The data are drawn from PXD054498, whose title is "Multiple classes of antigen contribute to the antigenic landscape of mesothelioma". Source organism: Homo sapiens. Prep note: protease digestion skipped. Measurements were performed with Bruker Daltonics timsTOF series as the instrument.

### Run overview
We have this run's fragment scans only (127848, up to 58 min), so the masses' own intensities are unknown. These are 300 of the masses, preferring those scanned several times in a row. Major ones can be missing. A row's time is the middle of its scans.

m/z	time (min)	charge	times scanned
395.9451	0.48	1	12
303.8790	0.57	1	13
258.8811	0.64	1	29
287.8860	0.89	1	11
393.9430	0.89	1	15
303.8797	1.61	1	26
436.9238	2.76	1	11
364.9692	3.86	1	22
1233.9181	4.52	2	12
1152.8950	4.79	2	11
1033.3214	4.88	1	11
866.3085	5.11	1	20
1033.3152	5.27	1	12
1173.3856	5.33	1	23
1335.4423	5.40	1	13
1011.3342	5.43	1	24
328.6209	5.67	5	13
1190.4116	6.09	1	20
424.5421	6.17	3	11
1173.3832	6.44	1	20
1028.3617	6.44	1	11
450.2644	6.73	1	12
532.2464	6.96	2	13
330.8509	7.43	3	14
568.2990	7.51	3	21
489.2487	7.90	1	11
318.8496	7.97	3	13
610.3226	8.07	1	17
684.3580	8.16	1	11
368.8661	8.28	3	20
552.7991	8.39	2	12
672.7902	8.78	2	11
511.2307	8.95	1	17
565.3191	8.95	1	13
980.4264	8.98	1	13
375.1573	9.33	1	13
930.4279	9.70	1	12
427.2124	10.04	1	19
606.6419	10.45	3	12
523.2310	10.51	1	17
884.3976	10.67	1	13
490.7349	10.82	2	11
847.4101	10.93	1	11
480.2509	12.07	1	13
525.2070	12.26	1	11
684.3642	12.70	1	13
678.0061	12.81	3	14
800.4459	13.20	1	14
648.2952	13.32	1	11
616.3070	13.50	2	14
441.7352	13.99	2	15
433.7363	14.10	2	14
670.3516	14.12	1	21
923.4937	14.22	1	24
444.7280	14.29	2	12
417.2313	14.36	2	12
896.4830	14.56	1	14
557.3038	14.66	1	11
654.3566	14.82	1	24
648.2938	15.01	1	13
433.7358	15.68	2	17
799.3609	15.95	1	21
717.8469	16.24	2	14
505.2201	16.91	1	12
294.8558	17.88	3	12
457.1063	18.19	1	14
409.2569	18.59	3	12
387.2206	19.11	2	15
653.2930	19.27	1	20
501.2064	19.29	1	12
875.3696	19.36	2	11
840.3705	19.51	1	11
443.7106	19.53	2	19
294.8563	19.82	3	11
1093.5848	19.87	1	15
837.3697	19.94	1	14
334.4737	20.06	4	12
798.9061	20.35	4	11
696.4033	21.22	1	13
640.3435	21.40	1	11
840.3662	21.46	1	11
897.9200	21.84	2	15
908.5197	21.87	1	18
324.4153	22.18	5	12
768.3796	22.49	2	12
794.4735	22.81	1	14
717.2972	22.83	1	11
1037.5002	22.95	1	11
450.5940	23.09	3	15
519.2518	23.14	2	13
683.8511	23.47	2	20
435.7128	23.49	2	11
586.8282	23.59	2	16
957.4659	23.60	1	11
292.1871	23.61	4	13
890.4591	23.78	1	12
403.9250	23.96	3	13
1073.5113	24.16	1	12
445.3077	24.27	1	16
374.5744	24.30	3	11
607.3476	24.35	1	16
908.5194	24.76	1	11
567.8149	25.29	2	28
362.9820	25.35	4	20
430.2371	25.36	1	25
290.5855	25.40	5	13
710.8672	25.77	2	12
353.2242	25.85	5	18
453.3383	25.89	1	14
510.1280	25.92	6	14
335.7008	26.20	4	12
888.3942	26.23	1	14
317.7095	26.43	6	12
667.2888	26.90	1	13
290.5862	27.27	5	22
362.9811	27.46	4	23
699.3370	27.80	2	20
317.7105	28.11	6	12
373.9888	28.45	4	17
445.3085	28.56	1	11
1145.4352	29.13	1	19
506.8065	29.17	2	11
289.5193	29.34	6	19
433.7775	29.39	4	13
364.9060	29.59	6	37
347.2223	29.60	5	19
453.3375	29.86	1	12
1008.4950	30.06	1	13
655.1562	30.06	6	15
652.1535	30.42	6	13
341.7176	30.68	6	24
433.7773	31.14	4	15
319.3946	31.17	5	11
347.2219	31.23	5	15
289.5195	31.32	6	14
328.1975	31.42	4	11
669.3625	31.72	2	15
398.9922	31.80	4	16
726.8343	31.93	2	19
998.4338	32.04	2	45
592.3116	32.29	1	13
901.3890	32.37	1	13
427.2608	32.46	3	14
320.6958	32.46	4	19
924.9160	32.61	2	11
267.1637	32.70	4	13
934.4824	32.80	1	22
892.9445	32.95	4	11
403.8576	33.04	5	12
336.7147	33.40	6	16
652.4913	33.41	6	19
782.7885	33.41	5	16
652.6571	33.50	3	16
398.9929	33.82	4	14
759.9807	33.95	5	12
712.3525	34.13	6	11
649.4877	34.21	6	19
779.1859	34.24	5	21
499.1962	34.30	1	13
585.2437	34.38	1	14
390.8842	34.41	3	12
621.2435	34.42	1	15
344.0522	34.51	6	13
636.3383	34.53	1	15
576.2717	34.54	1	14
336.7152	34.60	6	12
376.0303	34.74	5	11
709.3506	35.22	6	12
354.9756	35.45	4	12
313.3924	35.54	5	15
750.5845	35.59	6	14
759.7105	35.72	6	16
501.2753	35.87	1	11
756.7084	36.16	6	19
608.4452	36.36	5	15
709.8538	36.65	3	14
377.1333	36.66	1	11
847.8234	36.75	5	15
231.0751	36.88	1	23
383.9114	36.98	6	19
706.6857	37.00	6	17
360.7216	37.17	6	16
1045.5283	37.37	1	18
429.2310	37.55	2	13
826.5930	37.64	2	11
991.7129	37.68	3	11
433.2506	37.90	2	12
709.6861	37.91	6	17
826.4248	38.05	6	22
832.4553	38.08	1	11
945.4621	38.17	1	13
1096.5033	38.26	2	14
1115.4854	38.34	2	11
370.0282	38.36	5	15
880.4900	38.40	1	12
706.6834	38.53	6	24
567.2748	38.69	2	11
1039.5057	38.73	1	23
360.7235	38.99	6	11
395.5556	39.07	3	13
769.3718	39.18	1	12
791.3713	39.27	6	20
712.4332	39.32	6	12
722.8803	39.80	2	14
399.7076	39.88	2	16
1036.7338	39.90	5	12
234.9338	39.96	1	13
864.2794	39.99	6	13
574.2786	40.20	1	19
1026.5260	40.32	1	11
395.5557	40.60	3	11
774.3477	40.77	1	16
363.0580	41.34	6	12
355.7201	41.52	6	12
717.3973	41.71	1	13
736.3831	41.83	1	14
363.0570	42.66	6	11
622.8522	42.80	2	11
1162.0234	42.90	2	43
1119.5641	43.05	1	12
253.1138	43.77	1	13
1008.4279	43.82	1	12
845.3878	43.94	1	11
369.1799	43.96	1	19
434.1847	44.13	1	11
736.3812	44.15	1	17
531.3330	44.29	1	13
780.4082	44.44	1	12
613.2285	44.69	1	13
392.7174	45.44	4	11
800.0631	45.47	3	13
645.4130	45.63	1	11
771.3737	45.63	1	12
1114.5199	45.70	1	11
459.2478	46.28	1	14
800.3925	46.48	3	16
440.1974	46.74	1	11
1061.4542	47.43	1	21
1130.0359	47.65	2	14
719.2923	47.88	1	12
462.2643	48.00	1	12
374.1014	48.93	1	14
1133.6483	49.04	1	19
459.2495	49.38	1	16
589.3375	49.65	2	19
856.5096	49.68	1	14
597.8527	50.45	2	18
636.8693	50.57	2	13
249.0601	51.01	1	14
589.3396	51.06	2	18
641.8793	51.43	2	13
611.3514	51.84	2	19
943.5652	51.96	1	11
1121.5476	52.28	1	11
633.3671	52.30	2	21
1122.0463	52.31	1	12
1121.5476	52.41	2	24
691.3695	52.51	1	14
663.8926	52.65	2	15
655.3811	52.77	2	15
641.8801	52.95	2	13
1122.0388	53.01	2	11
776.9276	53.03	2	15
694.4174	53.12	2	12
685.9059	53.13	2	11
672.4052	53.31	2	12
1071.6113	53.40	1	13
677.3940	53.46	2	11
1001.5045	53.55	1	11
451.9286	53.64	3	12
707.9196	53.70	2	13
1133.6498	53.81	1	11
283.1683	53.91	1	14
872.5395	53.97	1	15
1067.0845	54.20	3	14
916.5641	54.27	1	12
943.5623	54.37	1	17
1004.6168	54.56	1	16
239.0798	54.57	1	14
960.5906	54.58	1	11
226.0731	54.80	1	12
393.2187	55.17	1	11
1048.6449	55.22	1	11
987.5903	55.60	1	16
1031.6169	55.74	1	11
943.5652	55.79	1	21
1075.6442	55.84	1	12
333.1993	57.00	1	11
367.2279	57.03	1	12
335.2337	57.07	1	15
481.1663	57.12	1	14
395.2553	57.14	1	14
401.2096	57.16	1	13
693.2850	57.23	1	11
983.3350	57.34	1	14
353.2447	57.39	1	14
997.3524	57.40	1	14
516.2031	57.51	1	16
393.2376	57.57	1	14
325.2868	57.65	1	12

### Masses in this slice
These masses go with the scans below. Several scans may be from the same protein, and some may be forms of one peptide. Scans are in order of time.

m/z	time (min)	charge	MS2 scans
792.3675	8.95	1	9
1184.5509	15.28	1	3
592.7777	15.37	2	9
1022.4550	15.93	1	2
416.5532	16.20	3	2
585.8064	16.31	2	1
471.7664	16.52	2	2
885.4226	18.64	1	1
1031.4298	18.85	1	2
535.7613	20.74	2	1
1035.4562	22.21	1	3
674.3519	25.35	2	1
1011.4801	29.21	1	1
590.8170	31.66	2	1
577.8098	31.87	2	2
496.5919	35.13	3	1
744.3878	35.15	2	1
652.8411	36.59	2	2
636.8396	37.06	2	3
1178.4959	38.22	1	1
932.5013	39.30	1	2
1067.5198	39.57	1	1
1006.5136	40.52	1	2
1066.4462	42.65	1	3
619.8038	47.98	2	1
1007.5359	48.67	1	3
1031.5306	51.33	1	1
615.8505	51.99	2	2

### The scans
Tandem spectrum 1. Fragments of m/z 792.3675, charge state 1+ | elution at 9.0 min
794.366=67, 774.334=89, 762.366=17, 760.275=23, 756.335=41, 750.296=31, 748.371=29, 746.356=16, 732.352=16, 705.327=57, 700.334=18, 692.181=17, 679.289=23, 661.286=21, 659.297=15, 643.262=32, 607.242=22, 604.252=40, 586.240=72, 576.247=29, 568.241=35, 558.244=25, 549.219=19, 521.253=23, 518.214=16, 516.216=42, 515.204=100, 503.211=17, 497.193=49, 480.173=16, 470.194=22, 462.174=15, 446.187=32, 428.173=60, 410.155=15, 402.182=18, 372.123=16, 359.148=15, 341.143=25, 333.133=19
Best hit: SPSSSSAGL
Posterior probability: 0.55
Could also be: TQESSAGI (0.30); TEQSGTGI (0.10)
From: Fos-related antigen 2 (FOSL2, P15408), if the peptide is right
Fragment assignments for the leading candidate: 333.133 = internal SSSA | 341.143 = b4-H2O | 359.148 = b4 | 428.173 = b5-H2O | 446.187 = b5 | 515.204 = b6-H2O | 516.216 = b6-H2O M+1 | 521.253 = y6 | 586.240 = b7-H2O | 604.252 = b7 | 643.262 = b8-H2O | 661.286 = b8 | 705.327 = y8 | 774.334 = parent-H2O

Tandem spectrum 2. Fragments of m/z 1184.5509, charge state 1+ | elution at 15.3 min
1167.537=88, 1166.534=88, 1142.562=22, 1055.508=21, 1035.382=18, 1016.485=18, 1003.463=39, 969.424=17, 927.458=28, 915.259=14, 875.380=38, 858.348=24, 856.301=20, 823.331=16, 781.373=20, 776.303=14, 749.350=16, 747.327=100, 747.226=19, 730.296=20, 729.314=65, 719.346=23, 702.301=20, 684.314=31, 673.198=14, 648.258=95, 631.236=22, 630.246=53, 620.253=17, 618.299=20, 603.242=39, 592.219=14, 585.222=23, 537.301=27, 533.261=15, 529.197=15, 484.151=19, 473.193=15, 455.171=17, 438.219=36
Best hit: EEQNFVQKY
Posterior probability: 0.99
From: C-type lectin domain family 10 member A (CLEC10A, Q8IUN9)
Fragment assignments: 537.301 = y4 | 630.246 = b5-H2O | 631.236 = b5-NH3 | 648.258 = b5 | 729.314 = b6-H2O | 730.296 = b6-NH3 | 747.327 = b6 | 781.373 = y6-NH3 | 858.348 = b7-NH3 | 875.380 = b7 | 1003.463 = b8 | 1055.508 = y8 | 1166.534 = parent-H2O | 1167.537 = parent-NH3

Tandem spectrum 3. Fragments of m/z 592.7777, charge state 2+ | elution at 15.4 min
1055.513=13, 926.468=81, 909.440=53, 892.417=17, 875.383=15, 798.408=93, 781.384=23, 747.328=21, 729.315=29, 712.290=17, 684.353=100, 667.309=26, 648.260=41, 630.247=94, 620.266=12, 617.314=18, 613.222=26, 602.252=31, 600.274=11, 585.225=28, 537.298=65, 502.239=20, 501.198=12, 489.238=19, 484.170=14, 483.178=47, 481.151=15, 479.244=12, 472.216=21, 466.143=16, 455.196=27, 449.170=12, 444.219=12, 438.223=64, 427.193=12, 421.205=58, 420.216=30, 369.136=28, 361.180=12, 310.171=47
Same neutral mass as scan 2, at another charge and at about the same time. Shared peaks include scan 2's b5, b6, b7, y4 and y8.
Best hit: EEQNFVQKY
Posterior probability: 0.99
From: C-type lectin domain family 10 member A (CLEC10A, Q8IUN9)
Fragment assignments: 310.171 = y2 | 361.180 = internal NFV | 369.136 = b3-H2O | 420.216 = y3-H2O | 421.205 = y3-NH3 | 438.223 = y3 | 483.178 = b4-H2O | 484.170 = b4-NH3 | 489.238 = internal QNFV | 501.198 = b4 | 502.239 = b8^2 | 537.298 = y4 | 620.266 = a5 | 630.247 = b5-H2O | 648.260 = b5 | 684.353 = y5 | 729.315 = b6-H2O | 747.328 = b6 | 781.384 = y6-NH3 | 798.408 = y6 | 875.383 = b7 | 909.440 = y7-NH3 | 926.468 = y7 | 1055.513 = y8

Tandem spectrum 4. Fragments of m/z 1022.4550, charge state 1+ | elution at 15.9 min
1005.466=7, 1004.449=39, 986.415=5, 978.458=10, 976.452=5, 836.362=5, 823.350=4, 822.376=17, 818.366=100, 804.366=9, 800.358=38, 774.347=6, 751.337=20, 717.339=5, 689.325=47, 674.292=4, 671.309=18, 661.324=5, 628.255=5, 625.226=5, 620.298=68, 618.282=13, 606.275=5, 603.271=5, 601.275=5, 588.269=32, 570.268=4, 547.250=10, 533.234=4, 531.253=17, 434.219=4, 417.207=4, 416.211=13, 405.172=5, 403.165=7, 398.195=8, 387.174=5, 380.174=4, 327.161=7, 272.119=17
Best hit: AEAMKGTEW
Posterior probability: 0.99
From: Talin-1 (TLN1, Q9Y490) (or a close relative)
Fragment assignments: 272.119 = b3 | 403.165 = b4 | 416.211 = internal KGTE | 417.207 = internal KGTE M+1 | 531.253 = b5 | 570.268 = b6-H2O | 588.269 = b6 | 603.271 = y5-NH3 | 620.298 = y5 | 661.324 = a7 | 671.309 = b7-H2O | 689.325 = b7 | 751.337 = y6 | 800.358 = b8-H2O | 804.366 = y7-H2O | 818.366 = b8 | 822.376 = y7 | 1004.449 = parent-H2O | 1005.466 = parent-H2O M+1

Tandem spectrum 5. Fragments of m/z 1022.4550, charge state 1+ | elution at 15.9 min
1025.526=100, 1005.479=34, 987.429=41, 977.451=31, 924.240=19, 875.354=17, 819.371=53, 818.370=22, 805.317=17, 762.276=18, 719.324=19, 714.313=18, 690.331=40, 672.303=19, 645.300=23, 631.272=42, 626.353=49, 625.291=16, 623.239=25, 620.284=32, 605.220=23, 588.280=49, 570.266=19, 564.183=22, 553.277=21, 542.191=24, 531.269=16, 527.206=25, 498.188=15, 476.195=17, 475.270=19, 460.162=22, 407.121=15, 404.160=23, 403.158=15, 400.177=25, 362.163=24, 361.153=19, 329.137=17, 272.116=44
Same precursor as scan 4 and at about the same time. Shared peaks include scan 4's b3, b4, b6, b8 and y5.
Best hit: AEAMKGTEW
Posterior probability: 0.99
From: Talin-1 (TLN1, Q9Y490) (or a close relative)
Fragment assignments: 272.116 = b3 | 403.158 = b4 | 531.269 = b5 | 570.266 = b6-H2O | 588.280 = b6 | 620.284 = y5 | 672.303 = b7-NH3 | 805.317 = y7-NH3 | 818.370 = b8

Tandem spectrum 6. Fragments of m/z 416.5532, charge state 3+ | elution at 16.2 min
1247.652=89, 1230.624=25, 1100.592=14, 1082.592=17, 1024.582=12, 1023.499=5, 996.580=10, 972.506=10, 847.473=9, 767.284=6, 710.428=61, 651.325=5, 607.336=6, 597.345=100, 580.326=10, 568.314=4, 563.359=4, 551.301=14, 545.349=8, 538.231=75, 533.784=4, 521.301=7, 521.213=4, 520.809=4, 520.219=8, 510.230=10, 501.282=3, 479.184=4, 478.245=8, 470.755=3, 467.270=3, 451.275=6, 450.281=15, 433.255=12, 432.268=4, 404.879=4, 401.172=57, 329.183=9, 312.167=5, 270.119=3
Best hit: REDHLFRKF
Posterior probability: 0.99
From: HLA class II histocompatibility antigen, DR alpha chain (HLA-DRA, P01903)
Fragment assignments: 401.172 = b3 | 432.268 = y3-H2O | 433.255 = y3-NH3 | 450.281 = y3 | 510.230 = a4 | 520.219 = b4-H2O | 521.213 = b4-NH3 | 538.231 = b4 | 545.349 = internal LFRK | 580.326 = y4-NH3 | 597.345 = y4 | 651.325 = b5 | 710.428 = y5 | 847.473 = y6 | 1082.592 = b8 | 1247.652 = parent

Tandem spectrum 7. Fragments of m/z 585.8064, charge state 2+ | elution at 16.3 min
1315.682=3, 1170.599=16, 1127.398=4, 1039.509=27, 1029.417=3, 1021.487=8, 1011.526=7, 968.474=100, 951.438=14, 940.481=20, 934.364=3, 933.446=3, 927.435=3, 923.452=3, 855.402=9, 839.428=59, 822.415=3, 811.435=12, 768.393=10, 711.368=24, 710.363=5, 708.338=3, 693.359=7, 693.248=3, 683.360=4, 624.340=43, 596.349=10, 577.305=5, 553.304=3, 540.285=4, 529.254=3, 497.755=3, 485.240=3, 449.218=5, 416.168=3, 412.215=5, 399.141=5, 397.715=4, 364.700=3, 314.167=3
Best hit: APREGISQEAL
Posterior probability: 0.95
From: Talin-1 (TLN1, Q9Y490)
Fragment assignments: 314.167 = y3-H2O | 416.168 = internal SQEA | 529.254 = y5-H2O | 553.304 = internal PREGI | 596.349 = a6 | 624.340 = b6 | 693.359 = b7-H2O | 711.368 = b7 | 811.435 = a8 | 822.415 = b8-NH3 | 839.428 = b8 | 940.481 = a9 | 951.438 = b9-NH3 | 968.474 = b9 | 1021.487 = b10-H2O | 1039.509 = b10 | 1170.599 = parent

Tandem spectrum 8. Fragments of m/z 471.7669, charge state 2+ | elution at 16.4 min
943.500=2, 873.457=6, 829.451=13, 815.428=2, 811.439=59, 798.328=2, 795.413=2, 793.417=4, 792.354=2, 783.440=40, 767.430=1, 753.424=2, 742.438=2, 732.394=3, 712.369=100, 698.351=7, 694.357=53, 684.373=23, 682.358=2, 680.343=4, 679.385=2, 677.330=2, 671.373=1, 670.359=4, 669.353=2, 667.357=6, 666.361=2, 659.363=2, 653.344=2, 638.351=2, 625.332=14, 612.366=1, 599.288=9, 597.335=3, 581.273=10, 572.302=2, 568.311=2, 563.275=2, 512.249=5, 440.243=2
Best hit: LPRGGSGSVL
Posterior probability: 0.95
From: Ubiquitin-associated protein 1 (UBAP1, Q9NZ09)
Fragment assignments: 512.249 = internal PRGGSG | 568.311 = b6 | 597.335 = a7 | 625.332 = b7 | 684.373 = a8 | 694.357 = b8-H2O | 712.369 = b8 | 732.394 = y8 | 783.440 = a9 | 793.417 = b9-H2O | 811.439 = b9 | 829.451 = y9

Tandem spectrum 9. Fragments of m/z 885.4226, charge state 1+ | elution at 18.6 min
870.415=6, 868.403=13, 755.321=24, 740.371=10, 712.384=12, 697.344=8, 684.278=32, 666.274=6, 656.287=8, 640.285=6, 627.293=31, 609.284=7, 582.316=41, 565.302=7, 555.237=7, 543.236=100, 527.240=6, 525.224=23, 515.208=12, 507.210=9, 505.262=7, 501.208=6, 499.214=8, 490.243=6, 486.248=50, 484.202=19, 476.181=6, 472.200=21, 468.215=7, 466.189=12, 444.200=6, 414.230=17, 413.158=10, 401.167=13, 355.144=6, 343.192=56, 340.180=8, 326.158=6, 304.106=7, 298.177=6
Best hit: STDPAAPNL
Posterior probability: 0.99
From: Talin-1 (TLN1, Q9Y490)
Fragment assignments: 304.106 = b3 | 343.192 = y3 | 401.167 = b4 | 414.230 = y4 | 444.200 = a5 | 472.200 = b5 | 525.224 = b6-H2O | 543.236 = b6 | 565.302 = y6-NH3 | 582.316 = y6 | 640.285 = b7 | 697.344 = y7 | 868.403 = parent-NH3

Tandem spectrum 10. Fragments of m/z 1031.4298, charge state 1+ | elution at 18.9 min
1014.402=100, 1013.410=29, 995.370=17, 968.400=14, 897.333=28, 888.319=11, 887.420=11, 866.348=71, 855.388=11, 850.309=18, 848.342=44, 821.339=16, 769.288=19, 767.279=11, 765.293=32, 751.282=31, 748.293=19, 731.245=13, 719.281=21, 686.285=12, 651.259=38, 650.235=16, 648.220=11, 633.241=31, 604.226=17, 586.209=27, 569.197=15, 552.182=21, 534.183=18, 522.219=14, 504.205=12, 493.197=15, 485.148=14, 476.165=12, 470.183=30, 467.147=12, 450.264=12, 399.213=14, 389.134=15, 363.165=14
Best hit: VYDDGTNTF
Posterior probability: 0.99
From: Phosphatidylserine synthase 2 (PTDSS2, Q9BVG9)
Fragment assignments: 363.165 = y3-H2O | 389.134 = internal DDGT | 493.197 = b4 | 522.219 = y5-NH3 | 633.241 = b6-H2O | 651.259 = b6 | 748.293 = b7-NH3 | 751.282 = y7-H2O | 765.293 = b7 | 769.288 = y7 | 848.342 = b8-H2O | 866.348 = b8 | 1013.410 = parent-H2O | 1014.402 = parent-NH3

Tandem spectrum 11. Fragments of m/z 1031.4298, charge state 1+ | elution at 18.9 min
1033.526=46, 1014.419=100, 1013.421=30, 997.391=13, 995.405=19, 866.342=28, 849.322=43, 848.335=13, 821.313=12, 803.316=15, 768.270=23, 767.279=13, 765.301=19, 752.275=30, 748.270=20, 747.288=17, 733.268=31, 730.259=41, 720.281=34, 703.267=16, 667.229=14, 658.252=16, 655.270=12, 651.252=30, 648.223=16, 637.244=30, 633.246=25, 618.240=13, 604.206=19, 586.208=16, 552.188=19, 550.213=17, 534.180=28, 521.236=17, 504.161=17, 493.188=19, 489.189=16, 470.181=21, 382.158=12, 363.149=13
The same precursor as scan 10 and at about the same time. The peaks in common include that scan's b4, b6, b7 and b8.
Best hit: VYDDGTNTF
Posterior probability: 0.99
From: Phosphatidylserine synthase 2 (PTDSS2, Q9BVG9)
Fragment assignments: 493.188 = b4 | 521.236 = y5-H2O | 550.213 = b5 | 633.246 = b6-H2O | 637.244 = y6-NH3 | 651.252 = b6 | 747.288 = b7-H2O | 748.270 = b7-NH3 | 752.275 = y7-NH3 | 765.301 = b7 | 848.335 = b8-H2O | 849.322 = b8-NH3 | 866.342 = b8 | 1013.421 = parent-H2O | 1014.419 = parent-NH3

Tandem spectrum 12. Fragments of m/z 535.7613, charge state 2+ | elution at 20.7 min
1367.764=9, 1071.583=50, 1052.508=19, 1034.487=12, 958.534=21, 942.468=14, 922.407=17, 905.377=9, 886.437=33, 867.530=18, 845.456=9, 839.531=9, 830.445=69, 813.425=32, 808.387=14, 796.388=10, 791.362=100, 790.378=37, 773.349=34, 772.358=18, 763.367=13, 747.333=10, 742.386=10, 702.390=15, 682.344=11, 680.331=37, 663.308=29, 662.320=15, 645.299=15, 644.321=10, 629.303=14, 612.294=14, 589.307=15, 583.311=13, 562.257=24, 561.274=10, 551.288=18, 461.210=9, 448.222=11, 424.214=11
Best hit: QEALHTQML
Posterior probability: 0.99
From: Talin-1 (TLN1, Q9Y490)
Fragment assignments: 424.214 = b4-H2O | 461.210 = b8-H2O^2 | 561.274 = b5-H2O | 562.257 = b5-NH3 | 629.303 = y5 | 662.320 = b6-H2O | 663.308 = b6-NH3 | 680.331 = b6 | 742.386 = y6 | 790.378 = b7-H2O | 791.362 = b7-NH3 | 808.387 = b7 | 813.425 = y7 | 922.407 = b8-NH3 | 942.468 = y8

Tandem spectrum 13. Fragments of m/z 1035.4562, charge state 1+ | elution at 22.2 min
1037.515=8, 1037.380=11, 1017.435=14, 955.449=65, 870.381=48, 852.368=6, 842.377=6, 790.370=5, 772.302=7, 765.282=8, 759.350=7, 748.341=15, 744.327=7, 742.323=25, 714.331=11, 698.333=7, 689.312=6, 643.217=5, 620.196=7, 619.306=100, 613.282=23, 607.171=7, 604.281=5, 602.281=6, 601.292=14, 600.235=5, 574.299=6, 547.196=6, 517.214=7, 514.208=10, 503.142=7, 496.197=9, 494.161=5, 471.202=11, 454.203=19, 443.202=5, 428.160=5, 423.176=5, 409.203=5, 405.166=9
Best hit: SEAEPVEQF
Posterior probability: 0.99
From: Trafficking protein particle complex subunit 8 (TRAPPC8, Q9Y2L5)
Fragment assignments: 496.197 = b5-H2O | 514.208 = b5 | 601.292 = y5-H2O | 602.281 = y5-NH3 | 613.282 = b6 | 619.306 = y5 | 714.331 = a7 | 742.323 = b7 | 748.341 = y6 | 842.377 = a8 | 852.368 = b8-H2O | 870.381 = b8 | 1017.435 = parent-H2O

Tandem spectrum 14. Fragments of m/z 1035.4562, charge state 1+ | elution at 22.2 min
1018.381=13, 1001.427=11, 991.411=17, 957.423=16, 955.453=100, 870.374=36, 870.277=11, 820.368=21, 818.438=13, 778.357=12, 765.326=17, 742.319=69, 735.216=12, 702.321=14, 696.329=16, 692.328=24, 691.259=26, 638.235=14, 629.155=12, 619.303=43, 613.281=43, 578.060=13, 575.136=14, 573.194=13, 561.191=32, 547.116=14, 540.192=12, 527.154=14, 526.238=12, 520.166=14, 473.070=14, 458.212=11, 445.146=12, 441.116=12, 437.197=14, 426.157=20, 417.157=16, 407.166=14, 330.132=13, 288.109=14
The same precursor as scan 13 and at about the same time. The peaks in common include scan 13's b6, b7, b8 and y5.
Best hit: SEAEPVEQF
Posterior probability: 0.99
From: Trafficking protein particle complex subunit 8 (TRAPPC8, Q9Y2L5)
Fragment assignments: 330.132 = internal EAE | 417.157 = b4 | 613.281 = b6 | 619.303 = y5 | 742.319 = b7 | 870.374 = b8

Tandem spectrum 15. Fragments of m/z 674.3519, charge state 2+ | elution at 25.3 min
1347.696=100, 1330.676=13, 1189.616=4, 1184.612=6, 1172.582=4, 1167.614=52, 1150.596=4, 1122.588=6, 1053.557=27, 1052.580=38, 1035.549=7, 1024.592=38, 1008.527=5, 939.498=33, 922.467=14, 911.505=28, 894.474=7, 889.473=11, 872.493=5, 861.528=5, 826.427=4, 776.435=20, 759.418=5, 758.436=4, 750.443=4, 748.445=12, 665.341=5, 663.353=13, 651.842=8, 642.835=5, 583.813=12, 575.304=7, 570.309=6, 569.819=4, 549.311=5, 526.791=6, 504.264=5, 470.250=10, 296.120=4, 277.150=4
Best hit: RTKYNLYLNY
Posterior probability: 0.99
From: Something about silencing protein 10 (UTP3, Q9NQZ2)
Fragment assignments: 296.120 = y2 | 470.250 = b7^2 | 526.791 = b8^2 | 549.311 = b4 | 575.304 = b9-NH3^2 | 583.813 = b9^2 | 663.353 = b5 | 665.341 = parent-H2O^2 | 748.445 = a6 | 759.418 = b6-NH3 | 776.435 = b6 | 911.505 = a7 | 922.467 = b7-NH3 | 939.498 = b7 | 1024.592 = a8 | 1035.549 = b8-NH3 | 1052.580 = b8 | 1347.696 = parent

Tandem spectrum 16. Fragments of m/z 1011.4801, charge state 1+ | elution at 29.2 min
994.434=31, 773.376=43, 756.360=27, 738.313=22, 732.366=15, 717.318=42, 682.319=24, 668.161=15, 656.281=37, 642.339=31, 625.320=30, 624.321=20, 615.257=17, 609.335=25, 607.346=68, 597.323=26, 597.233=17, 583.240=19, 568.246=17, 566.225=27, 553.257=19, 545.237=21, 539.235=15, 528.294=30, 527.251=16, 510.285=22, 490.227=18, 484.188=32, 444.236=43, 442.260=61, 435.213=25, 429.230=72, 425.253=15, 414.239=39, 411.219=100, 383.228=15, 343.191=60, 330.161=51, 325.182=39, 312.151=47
Best hit: VETVVNMGY
Posterior probability: 0.99
From: Ubiquitin-associated protein 1 (UBAP1, Q9NZ09)
Fragment assignments: 330.161 = b3 | 411.219 = b4-H2O | 429.230 = b4 | 484.188 = y4 | 510.285 = b5-H2O | 528.294 = b5 | 566.225 = y5-NH3 | 583.240 = y5 | 624.321 = b6-H2O | 625.320 = b6-NH3 | 642.339 = b6 | 682.319 = y6 | 756.360 = b7-NH3 | 773.376 = b7 | 994.434 = parent-NH3

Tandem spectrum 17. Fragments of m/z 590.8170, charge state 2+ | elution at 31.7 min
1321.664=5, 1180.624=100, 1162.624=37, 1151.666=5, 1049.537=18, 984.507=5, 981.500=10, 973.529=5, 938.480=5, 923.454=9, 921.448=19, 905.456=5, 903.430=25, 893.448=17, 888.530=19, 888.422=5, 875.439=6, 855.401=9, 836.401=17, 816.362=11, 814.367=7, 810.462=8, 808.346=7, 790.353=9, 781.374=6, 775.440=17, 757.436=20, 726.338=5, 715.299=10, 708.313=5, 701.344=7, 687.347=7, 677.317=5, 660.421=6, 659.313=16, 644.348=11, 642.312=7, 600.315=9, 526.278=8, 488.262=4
Best hit: EYIDRMLKI
Posterior probability: 0.50
Could also be: EYIDRMIKI (0.50)
From: Tetratricopeptide repeat protein 21A (TTC21A, Q8NDW8) (or a close relative)
Fragment assignments for the leading candidate: 659.313 = b5-H2O | 660.421 = y5 | 677.317 = b5 | 757.436 = y6-H2O | 775.440 = y6 | 790.353 = b6-H2O | 808.346 = b6 | 888.530 = y7 | 893.448 = a7 | 903.430 = b7-H2O | 921.448 = b7 | 1049.537 = b8 | 1180.624 = parent

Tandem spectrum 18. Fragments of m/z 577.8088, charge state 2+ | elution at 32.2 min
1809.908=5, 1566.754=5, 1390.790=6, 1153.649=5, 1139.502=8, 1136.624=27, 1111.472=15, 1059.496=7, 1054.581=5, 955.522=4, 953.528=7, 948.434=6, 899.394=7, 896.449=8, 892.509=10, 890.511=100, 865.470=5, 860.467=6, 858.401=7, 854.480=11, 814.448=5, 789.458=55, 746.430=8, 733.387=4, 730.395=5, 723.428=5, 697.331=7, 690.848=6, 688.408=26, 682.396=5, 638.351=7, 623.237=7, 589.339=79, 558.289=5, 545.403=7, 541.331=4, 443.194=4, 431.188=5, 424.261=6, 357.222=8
Best hit: TYTTVPRVAF
Posterior probability: 0.90
From: C1q-related factor (C1QL1, O75973)
Fragment assignments: 424.261 = internal PRVA | 589.339 = y5 | 688.408 = y6 | 789.458 = y7 | 890.511 = y8

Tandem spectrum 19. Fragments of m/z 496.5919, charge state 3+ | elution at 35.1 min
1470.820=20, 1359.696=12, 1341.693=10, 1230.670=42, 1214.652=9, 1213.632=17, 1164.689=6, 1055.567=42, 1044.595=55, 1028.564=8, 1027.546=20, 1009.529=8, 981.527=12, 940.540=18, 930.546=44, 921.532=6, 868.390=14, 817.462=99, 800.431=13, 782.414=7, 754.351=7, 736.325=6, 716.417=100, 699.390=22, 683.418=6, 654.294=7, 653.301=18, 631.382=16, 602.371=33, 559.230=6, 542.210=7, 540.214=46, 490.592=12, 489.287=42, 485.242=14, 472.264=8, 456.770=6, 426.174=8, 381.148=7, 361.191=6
Best hit: QEWNLTNIKRW
Posterior probability: 0.99
From: Talin-1 (TLN1, Q9Y490)
Fragment assignments: 361.191 = y2 | 426.174 = b3-H2O | 456.770 = y7-H2O^2 | 472.264 = y3-NH3 | 489.287 = y3 | 490.592 = parent-H2O^3 | 540.214 = b4-H2O | 602.371 = y4 | 653.301 = b5-H2O | 654.294 = b5-NH3 | 699.390 = y5-NH3 | 716.417 = y5 | 754.351 = b6-H2O | 800.431 = y6-NH3 | 817.462 = y6 | 868.390 = b7-H2O | 930.546 = y7 | 1027.546 = y8-NH3 | 1028.564 = y8-NH3 M+1 | 1044.595 = y8 | 1213.632 = y9-NH3 | 1214.652 = y9-NH3 M+1 | 1230.670 = y9 | 1341.693 = y10-H2O | 1359.696 = y10

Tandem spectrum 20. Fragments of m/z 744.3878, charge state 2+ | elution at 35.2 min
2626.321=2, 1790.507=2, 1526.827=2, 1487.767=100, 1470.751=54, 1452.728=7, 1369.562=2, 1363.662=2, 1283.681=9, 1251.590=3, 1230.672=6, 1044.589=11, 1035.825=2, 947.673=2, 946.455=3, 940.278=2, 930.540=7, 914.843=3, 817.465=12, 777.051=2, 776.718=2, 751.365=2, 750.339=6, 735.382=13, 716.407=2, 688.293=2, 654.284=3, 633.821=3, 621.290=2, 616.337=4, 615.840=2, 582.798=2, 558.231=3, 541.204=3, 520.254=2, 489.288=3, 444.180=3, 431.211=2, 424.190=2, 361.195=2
Same neutral mass as scan 19, at another charge and at about the same time. Recurring here: that scan's y2, y3, y5, y6, y7, y8 and y9.
Best hit: QEWNLTNIKRW
Posterior probability: 0.99
From: Talin-1 (TLN1, Q9Y490)
Fragment assignments: 361.195 = y2 | 444.180 = b3 | 489.288 = y3 | 541.204 = b4-NH3 | 558.231 = b4 | 615.840 = y9^2 | 633.821 = b10-NH3^2 | 654.284 = b5-NH3 | 716.407 = y5 | 735.382 = parent-H2O^2 | 817.465 = y6 | 930.540 = y7 | 1044.589 = y8 | 1230.672 = y9 | 1283.681 = b10 | 1487.767 = parent

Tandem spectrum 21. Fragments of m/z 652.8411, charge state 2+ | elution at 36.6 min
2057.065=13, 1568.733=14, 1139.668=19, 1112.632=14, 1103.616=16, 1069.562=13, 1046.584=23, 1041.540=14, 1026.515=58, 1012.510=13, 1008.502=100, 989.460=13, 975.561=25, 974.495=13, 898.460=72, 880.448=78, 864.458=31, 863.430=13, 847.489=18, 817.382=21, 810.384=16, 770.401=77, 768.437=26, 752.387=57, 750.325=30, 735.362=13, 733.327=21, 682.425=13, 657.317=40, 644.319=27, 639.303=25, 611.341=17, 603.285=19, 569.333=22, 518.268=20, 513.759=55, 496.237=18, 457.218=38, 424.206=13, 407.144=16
Best hit: EEAQKAIQQLF
Posterior probability: 0.99
From: Vacuolar protein sorting-associated protein 53 homolog (VPS53, Q5VIR6)
Fragment assignments: 513.759 = b9^2 | 518.268 = y4-NH3 | 639.303 = b6-H2O | 644.319 = parent-NH3^2 | 657.317 = b6 | 752.387 = b7-H2O | 770.401 = b7 | 847.489 = y7 | 880.448 = b8-H2O | 898.460 = b8 | 975.561 = y8 | 1008.502 = b9-H2O | 1026.515 = b9 | 1046.584 = y9

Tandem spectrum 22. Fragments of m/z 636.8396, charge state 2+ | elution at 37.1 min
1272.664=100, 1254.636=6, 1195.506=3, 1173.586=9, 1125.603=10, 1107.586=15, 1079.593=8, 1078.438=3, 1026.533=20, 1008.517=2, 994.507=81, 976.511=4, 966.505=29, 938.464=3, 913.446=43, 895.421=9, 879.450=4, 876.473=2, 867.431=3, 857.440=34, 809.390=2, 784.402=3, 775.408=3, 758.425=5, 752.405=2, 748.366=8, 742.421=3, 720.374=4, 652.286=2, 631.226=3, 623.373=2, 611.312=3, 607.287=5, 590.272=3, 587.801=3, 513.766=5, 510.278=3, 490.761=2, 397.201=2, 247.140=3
Best hit: VFLPREDHLF
Posterior probability: 0.99
From: HLA class II histocompatibility antigen, DR alpha chain (HLA-DRA, P01903)
Fragment assignments: 247.140 = b2 | 513.766 = y8^2 | 742.421 = b6 | 748.366 = internal PREDHL | 857.440 = b7 | 895.421 = y7-H2O | 913.446 = y7 | 966.505 = a8 | 976.511 = b8-H2O | 994.507 = b8 | 1008.517 = y8-H2O | 1026.533 = y8 | 1079.593 = a9 | 1107.586 = b9 | 1173.586 = y9 | 1272.664 = parent

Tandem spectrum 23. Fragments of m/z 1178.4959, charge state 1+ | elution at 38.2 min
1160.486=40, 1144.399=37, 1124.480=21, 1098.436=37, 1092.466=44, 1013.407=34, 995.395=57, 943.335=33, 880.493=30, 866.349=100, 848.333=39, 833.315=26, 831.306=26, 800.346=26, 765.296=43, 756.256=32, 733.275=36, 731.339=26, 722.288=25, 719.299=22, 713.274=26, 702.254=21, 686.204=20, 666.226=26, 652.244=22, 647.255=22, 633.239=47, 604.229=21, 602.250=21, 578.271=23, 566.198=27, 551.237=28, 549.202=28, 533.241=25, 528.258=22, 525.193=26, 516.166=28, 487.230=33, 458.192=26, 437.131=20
Best hit: VYDDGTNTFF
Posterior probability: 0.90
From: Phosphatidylserine synthase 2 (PTDSS2, Q9BVG9)
Fragment assignments: 528.258 = y4 | 633.239 = b6-H2O | 765.296 = b7 | 848.333 = b8-H2O | 866.349 = b8 | 995.395 = b9-H2O | 1013.407 = b9 | 1160.486 = parent-H2O

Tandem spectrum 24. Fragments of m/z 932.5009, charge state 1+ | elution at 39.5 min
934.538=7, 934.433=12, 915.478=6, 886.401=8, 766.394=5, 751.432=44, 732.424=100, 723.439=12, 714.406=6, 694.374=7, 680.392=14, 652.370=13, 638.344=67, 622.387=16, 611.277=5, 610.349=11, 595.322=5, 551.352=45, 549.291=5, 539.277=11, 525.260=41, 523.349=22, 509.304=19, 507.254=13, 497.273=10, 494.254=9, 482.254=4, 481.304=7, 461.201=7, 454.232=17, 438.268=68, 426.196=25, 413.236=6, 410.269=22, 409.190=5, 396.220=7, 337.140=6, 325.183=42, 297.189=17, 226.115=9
Best hit: AEPGAVLLY
Posterior probability: 0.99
From: Conserved oligomeric Golgi complex subunit 6 (COG6, Q9Y2V7)
Fragment assignments: 226.115 = internal PGA | 325.183 = internal PGAV | 426.196 = b5 | 438.268 = internal PGAVL | 497.273 = a6 | 507.254 = b6-H2O | 525.260 = b6 | 551.352 = internal PGAVLL | 610.349 = a7 | 638.344 = b7 | 723.439 = a8 | 732.424 = y7 | 751.432 = b8 | 915.478 = parent-NH3

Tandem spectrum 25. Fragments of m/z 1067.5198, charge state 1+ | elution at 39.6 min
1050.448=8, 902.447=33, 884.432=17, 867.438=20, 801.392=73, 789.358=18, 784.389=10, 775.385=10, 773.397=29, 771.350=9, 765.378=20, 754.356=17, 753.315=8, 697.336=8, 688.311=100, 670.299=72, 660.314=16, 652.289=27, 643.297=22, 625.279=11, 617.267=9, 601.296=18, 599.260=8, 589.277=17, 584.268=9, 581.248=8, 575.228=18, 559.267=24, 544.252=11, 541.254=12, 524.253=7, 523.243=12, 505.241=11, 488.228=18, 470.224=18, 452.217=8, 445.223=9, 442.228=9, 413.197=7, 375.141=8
Best hit: AEIGSTEITF
Posterior probability: 0.99
From: RNA 3'-terminal phosphate cyclase (RTCA, O00442)
Fragment assignments: 445.223 = internal TEIT | 541.254 = b6-H2O | 559.267 = b6 | 660.314 = a7 | 670.299 = b7-H2O | 688.311 = b7 | 697.336 = y6 | 754.356 = y7 | 773.397 = a8 | 801.392 = b8 | 867.438 = y8 | 884.432 = b9-H2O | 902.447 = b9

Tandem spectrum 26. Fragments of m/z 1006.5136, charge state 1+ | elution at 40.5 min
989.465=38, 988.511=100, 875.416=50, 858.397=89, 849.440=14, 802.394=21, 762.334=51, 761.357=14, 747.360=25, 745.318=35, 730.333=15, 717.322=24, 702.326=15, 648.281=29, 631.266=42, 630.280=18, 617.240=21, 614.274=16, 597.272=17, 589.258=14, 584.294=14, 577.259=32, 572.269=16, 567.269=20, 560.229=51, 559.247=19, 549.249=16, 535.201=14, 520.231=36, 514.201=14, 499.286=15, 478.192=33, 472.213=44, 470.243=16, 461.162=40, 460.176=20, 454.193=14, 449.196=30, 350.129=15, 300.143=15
Best hit: QYGEVANLL
Posterior probability: 0.99
From: Vacuolar protein sorting-associated protein 53 homolog (VPS53, Q5VIR6)
Fragment assignments: 350.129 = internal YGE | 449.196 = internal YGEV | 460.176 = b4-H2O | 461.162 = b4-NH3 | 478.192 = b4 | 559.247 = b5-H2O | 560.229 = b5-NH3 | 577.259 = b5 | 630.280 = b6-H2O | 631.266 = b6-NH3 | 648.281 = b6 | 745.318 = b7-NH3 | 762.334 = b7 | 858.397 = b8-NH3 | 875.416 = b8 | 988.511 = parent-H2O | 989.465 = parent-NH3

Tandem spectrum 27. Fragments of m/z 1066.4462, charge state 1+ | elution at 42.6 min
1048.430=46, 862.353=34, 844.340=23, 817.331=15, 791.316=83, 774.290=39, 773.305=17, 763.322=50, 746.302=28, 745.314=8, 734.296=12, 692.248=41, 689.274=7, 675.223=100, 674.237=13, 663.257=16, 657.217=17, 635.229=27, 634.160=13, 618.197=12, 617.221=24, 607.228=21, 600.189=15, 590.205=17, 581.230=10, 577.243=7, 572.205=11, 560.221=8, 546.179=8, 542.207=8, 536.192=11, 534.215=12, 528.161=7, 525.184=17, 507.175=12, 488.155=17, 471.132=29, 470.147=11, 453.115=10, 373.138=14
Best hit: QEDDFGVAW
Posterior probability: 0.99
From: Something about silencing protein 10 (UTP3, Q9NQZ2)
Fragment assignments: 373.138 = b3 | 470.147 = b4-H2O | 471.132 = b4-NH3 | 488.155 = b4 | 507.175 = internal EDDF | 607.228 = a5 | 617.221 = b5-H2O | 618.197 = b5-NH3 | 635.229 = b5 | 674.237 = b6-H2O | 675.223 = b6-NH3 | 692.248 = b6 | 763.322 = a7 | 773.305 = b7-H2O | 774.290 = b7-NH3 | 791.316 = b7 | 844.340 = b8-H2O | 862.353 = b8 | 1048.430 = parent-H2O

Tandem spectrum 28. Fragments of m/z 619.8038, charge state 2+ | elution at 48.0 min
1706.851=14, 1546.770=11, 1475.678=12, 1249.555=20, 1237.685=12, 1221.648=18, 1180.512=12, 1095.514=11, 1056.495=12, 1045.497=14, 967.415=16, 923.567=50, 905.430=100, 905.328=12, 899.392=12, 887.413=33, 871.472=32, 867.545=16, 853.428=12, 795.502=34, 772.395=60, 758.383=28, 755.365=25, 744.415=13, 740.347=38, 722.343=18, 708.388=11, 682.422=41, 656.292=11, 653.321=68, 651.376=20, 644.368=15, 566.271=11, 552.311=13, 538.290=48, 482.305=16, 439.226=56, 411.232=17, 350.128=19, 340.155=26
Best hit: GYLPQNVVDSF
Posterior probability: 0.90
From: StAR-related lipid transfer protein 5 (STARD5, Q9NSY2)
Fragment assignments: 350.128 = y3-H2O | 439.226 = internal PQNV | 538.290 = internal PQNVV | 566.271 = y5 | 653.321 = internal PQNVVD | 656.292 = b6-NH3 | 755.365 = b7-NH3 | 772.395 = b7 | 853.428 = b8-H2O | 871.472 = b8 | 887.413 = y8-H2O | 905.430 = y8 | 1056.495 = b10-NH3

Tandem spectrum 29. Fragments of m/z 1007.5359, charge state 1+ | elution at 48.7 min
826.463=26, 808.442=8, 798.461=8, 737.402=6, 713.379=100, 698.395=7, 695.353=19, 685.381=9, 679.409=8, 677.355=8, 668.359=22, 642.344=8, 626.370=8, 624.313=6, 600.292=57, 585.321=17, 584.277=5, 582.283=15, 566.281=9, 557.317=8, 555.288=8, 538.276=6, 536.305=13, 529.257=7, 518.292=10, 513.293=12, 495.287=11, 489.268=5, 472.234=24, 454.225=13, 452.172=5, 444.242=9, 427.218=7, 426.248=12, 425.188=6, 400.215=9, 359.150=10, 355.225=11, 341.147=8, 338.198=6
Best hit: AESALQLLY
Posterior probability: 0.99
From: Talin-1 (TLN1, Q9Y490)
Fragment assignments: 341.147 = b4-H2O | 355.225 = internal LQL | 359.150 = b4 | 400.215 = internal SALQ | 444.242 = a5 | 454.225 = b5-H2O | 472.234 = b5 | 518.292 = y4-H2O | 536.305 = y4 | 582.283 = b6-H2O | 600.292 = b6 | 685.381 = a7 | 695.353 = b7-H2O | 713.379 = b7 | 798.461 = a8 | 808.442 = b8-H2O | 826.463 = b8

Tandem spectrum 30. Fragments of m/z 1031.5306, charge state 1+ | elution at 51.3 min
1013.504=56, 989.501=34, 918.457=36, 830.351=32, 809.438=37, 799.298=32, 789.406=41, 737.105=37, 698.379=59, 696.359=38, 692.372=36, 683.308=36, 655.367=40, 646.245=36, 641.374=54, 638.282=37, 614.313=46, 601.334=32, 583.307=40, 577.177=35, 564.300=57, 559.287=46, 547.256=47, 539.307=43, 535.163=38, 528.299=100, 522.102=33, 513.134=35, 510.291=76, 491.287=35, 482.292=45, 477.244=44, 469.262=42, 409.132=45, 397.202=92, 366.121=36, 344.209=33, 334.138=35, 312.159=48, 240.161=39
Best hit: LEATIIGEW
Posterior probability: 0.99
From: Dipeptidyl peptidase 2 (DPP7, Q9UHL4)
Fragment assignments: 334.138 = y2 | 397.202 = b4-H2O | 510.291 = b5-H2O | 528.299 = b5 | 641.374 = b6 | 789.406 = y7 | 809.438 = b8-H2O | 918.457 = y8 | 1013.504 = parent-H2O

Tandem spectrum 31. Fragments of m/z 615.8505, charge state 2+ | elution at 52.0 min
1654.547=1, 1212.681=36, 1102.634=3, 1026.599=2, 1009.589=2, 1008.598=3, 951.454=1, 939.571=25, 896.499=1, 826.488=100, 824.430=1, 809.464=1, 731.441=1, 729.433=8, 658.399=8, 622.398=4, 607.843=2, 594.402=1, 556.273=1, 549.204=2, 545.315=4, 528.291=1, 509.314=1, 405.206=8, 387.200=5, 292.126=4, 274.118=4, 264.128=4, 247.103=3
Best hit: QYLPAIRALW
Posterior probability: 0.99
From: Guanine nucleotide-binding protein subunit alpha-13 (GNA13, Q14344)
Fragment assignments: 264.128 = a2 | 274.118 = b2-H2O | 292.126 = b2 | 387.200 = b3-H2O | 405.206 = b3 | 509.314 = internal PAIRA | 528.291 = y4-NH3 | 545.315 = y4 | 556.273 = b5-NH3 | 622.398 = internal PAIRAL | 658.399 = y5 | 729.433 = y6 | 809.464 = y7-NH3 | 826.488 = y7 | 896.499 = b8-NH3 | 939.571 = y8 | 1008.598 = b9-H2O | 1009.589 = b9-H2O M+1 | 1026.599 = b9 | 1102.634 = y9

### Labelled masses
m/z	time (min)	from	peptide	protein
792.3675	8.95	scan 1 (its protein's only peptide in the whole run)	SPSSSSAGL (uncertain)	FOSL2, if the peptide is right (rests on one peptide)
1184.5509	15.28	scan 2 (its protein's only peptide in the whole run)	EEQNFVQKY	CLEC10A (rests on one peptide)
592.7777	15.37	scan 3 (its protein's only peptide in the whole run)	EEQNFVQKY	CLEC10A (rests on one peptide)
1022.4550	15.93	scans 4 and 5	AEAMKGTEW	TLN1 (or a close relative)
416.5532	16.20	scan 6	REDHLFRKF	HLA-DRA
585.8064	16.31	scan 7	APREGISQEAL	TLN1
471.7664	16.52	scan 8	LPRGGSGSVL	UBAP1
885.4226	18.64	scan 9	STDPAAPNL	TLN1
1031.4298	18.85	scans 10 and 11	VYDDGTNTF	PTDSS2
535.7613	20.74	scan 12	QEALHTQML	TLN1
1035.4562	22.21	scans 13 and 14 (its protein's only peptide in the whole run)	SEAEPVEQF	TRAPPC8 (rests on one peptide)
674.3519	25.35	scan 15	RTKYNLYLNY	UTP3
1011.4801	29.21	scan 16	VETVVNMGY	UBAP1
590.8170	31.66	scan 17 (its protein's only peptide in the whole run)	EYIDRMLKI (I or L uncertain)	TTC21A (or a close relative) (rests on one peptide)
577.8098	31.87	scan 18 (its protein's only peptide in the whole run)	TYTTVPRVAF	C1QL1 (rests on one peptide)
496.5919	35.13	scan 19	QEWNLTNIKRW	TLN1
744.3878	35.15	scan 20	QEWNLTNIKRW	TLN1
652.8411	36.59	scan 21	EEAQKAIQQLF	VPS53
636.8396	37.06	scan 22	VFLPREDHLF	HLA-DRA
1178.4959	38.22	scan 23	VYDDGTNTFF	PTDSS2
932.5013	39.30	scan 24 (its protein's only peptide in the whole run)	AEPGAVLLY	COG6 (rests on one peptide)
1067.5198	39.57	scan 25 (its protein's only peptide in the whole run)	AEIGSTEITF	RTCA (rests on one peptide)
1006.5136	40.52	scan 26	QYGEVANLL	VPS53
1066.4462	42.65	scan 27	QEDDFGVAW	UTP3
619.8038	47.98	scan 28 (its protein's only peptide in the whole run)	GYLPQNVVDSF	STARD5 (rests on one peptide)
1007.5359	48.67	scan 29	AESALQLLY	TLN1
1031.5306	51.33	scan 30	LEATIIGEW	DPP7
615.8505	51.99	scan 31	QYLPAIRALW	GNA13

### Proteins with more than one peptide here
- Scans 4, 5, 7, 9, 12, 19, 20 and 29: 6 peptides of Talin-1 (TLN1, Q9Y490). These scans cover residues 349-359, 1323-1331, 1688-1703, 1769-1777 and 2287-2295 of its 2541 residues. 1 of the peptides could also come from a close relative.
- Scans 6 and 22: 2 peptides of HLA class II histocompatibility antigen, DR alpha chain (HLA-DRA, P01903). These scans cover residues 161-173 of its 254 residues.
- Scans 8 and 16: 2 peptides of Ubiquitin-associated protein 1 (UBAP1, Q9NZ09). These scans cover residues 200-209 and 396-404 of its 502 residues.
- Scans 10, 11 and 23: 2 peptides of Phosphatidylserine synthase 2 (PTDSS2, Q9BVG9). These scans cover residues 51-60 of its 487 residues.
- Scans 15 and 27: 2 peptides of Something about silencing protein 10 (UTP3, Q9NQZ2). These scans cover residues 177-185 and 266-275 of its 479 residues.
- Scans 21 and 26: 2 peptides of Vacuolar protein sorting-associated protein 53 homolog (VPS53, Q5VIR6). These scans cover residues 98-108 and 170-178 of its 832 residues.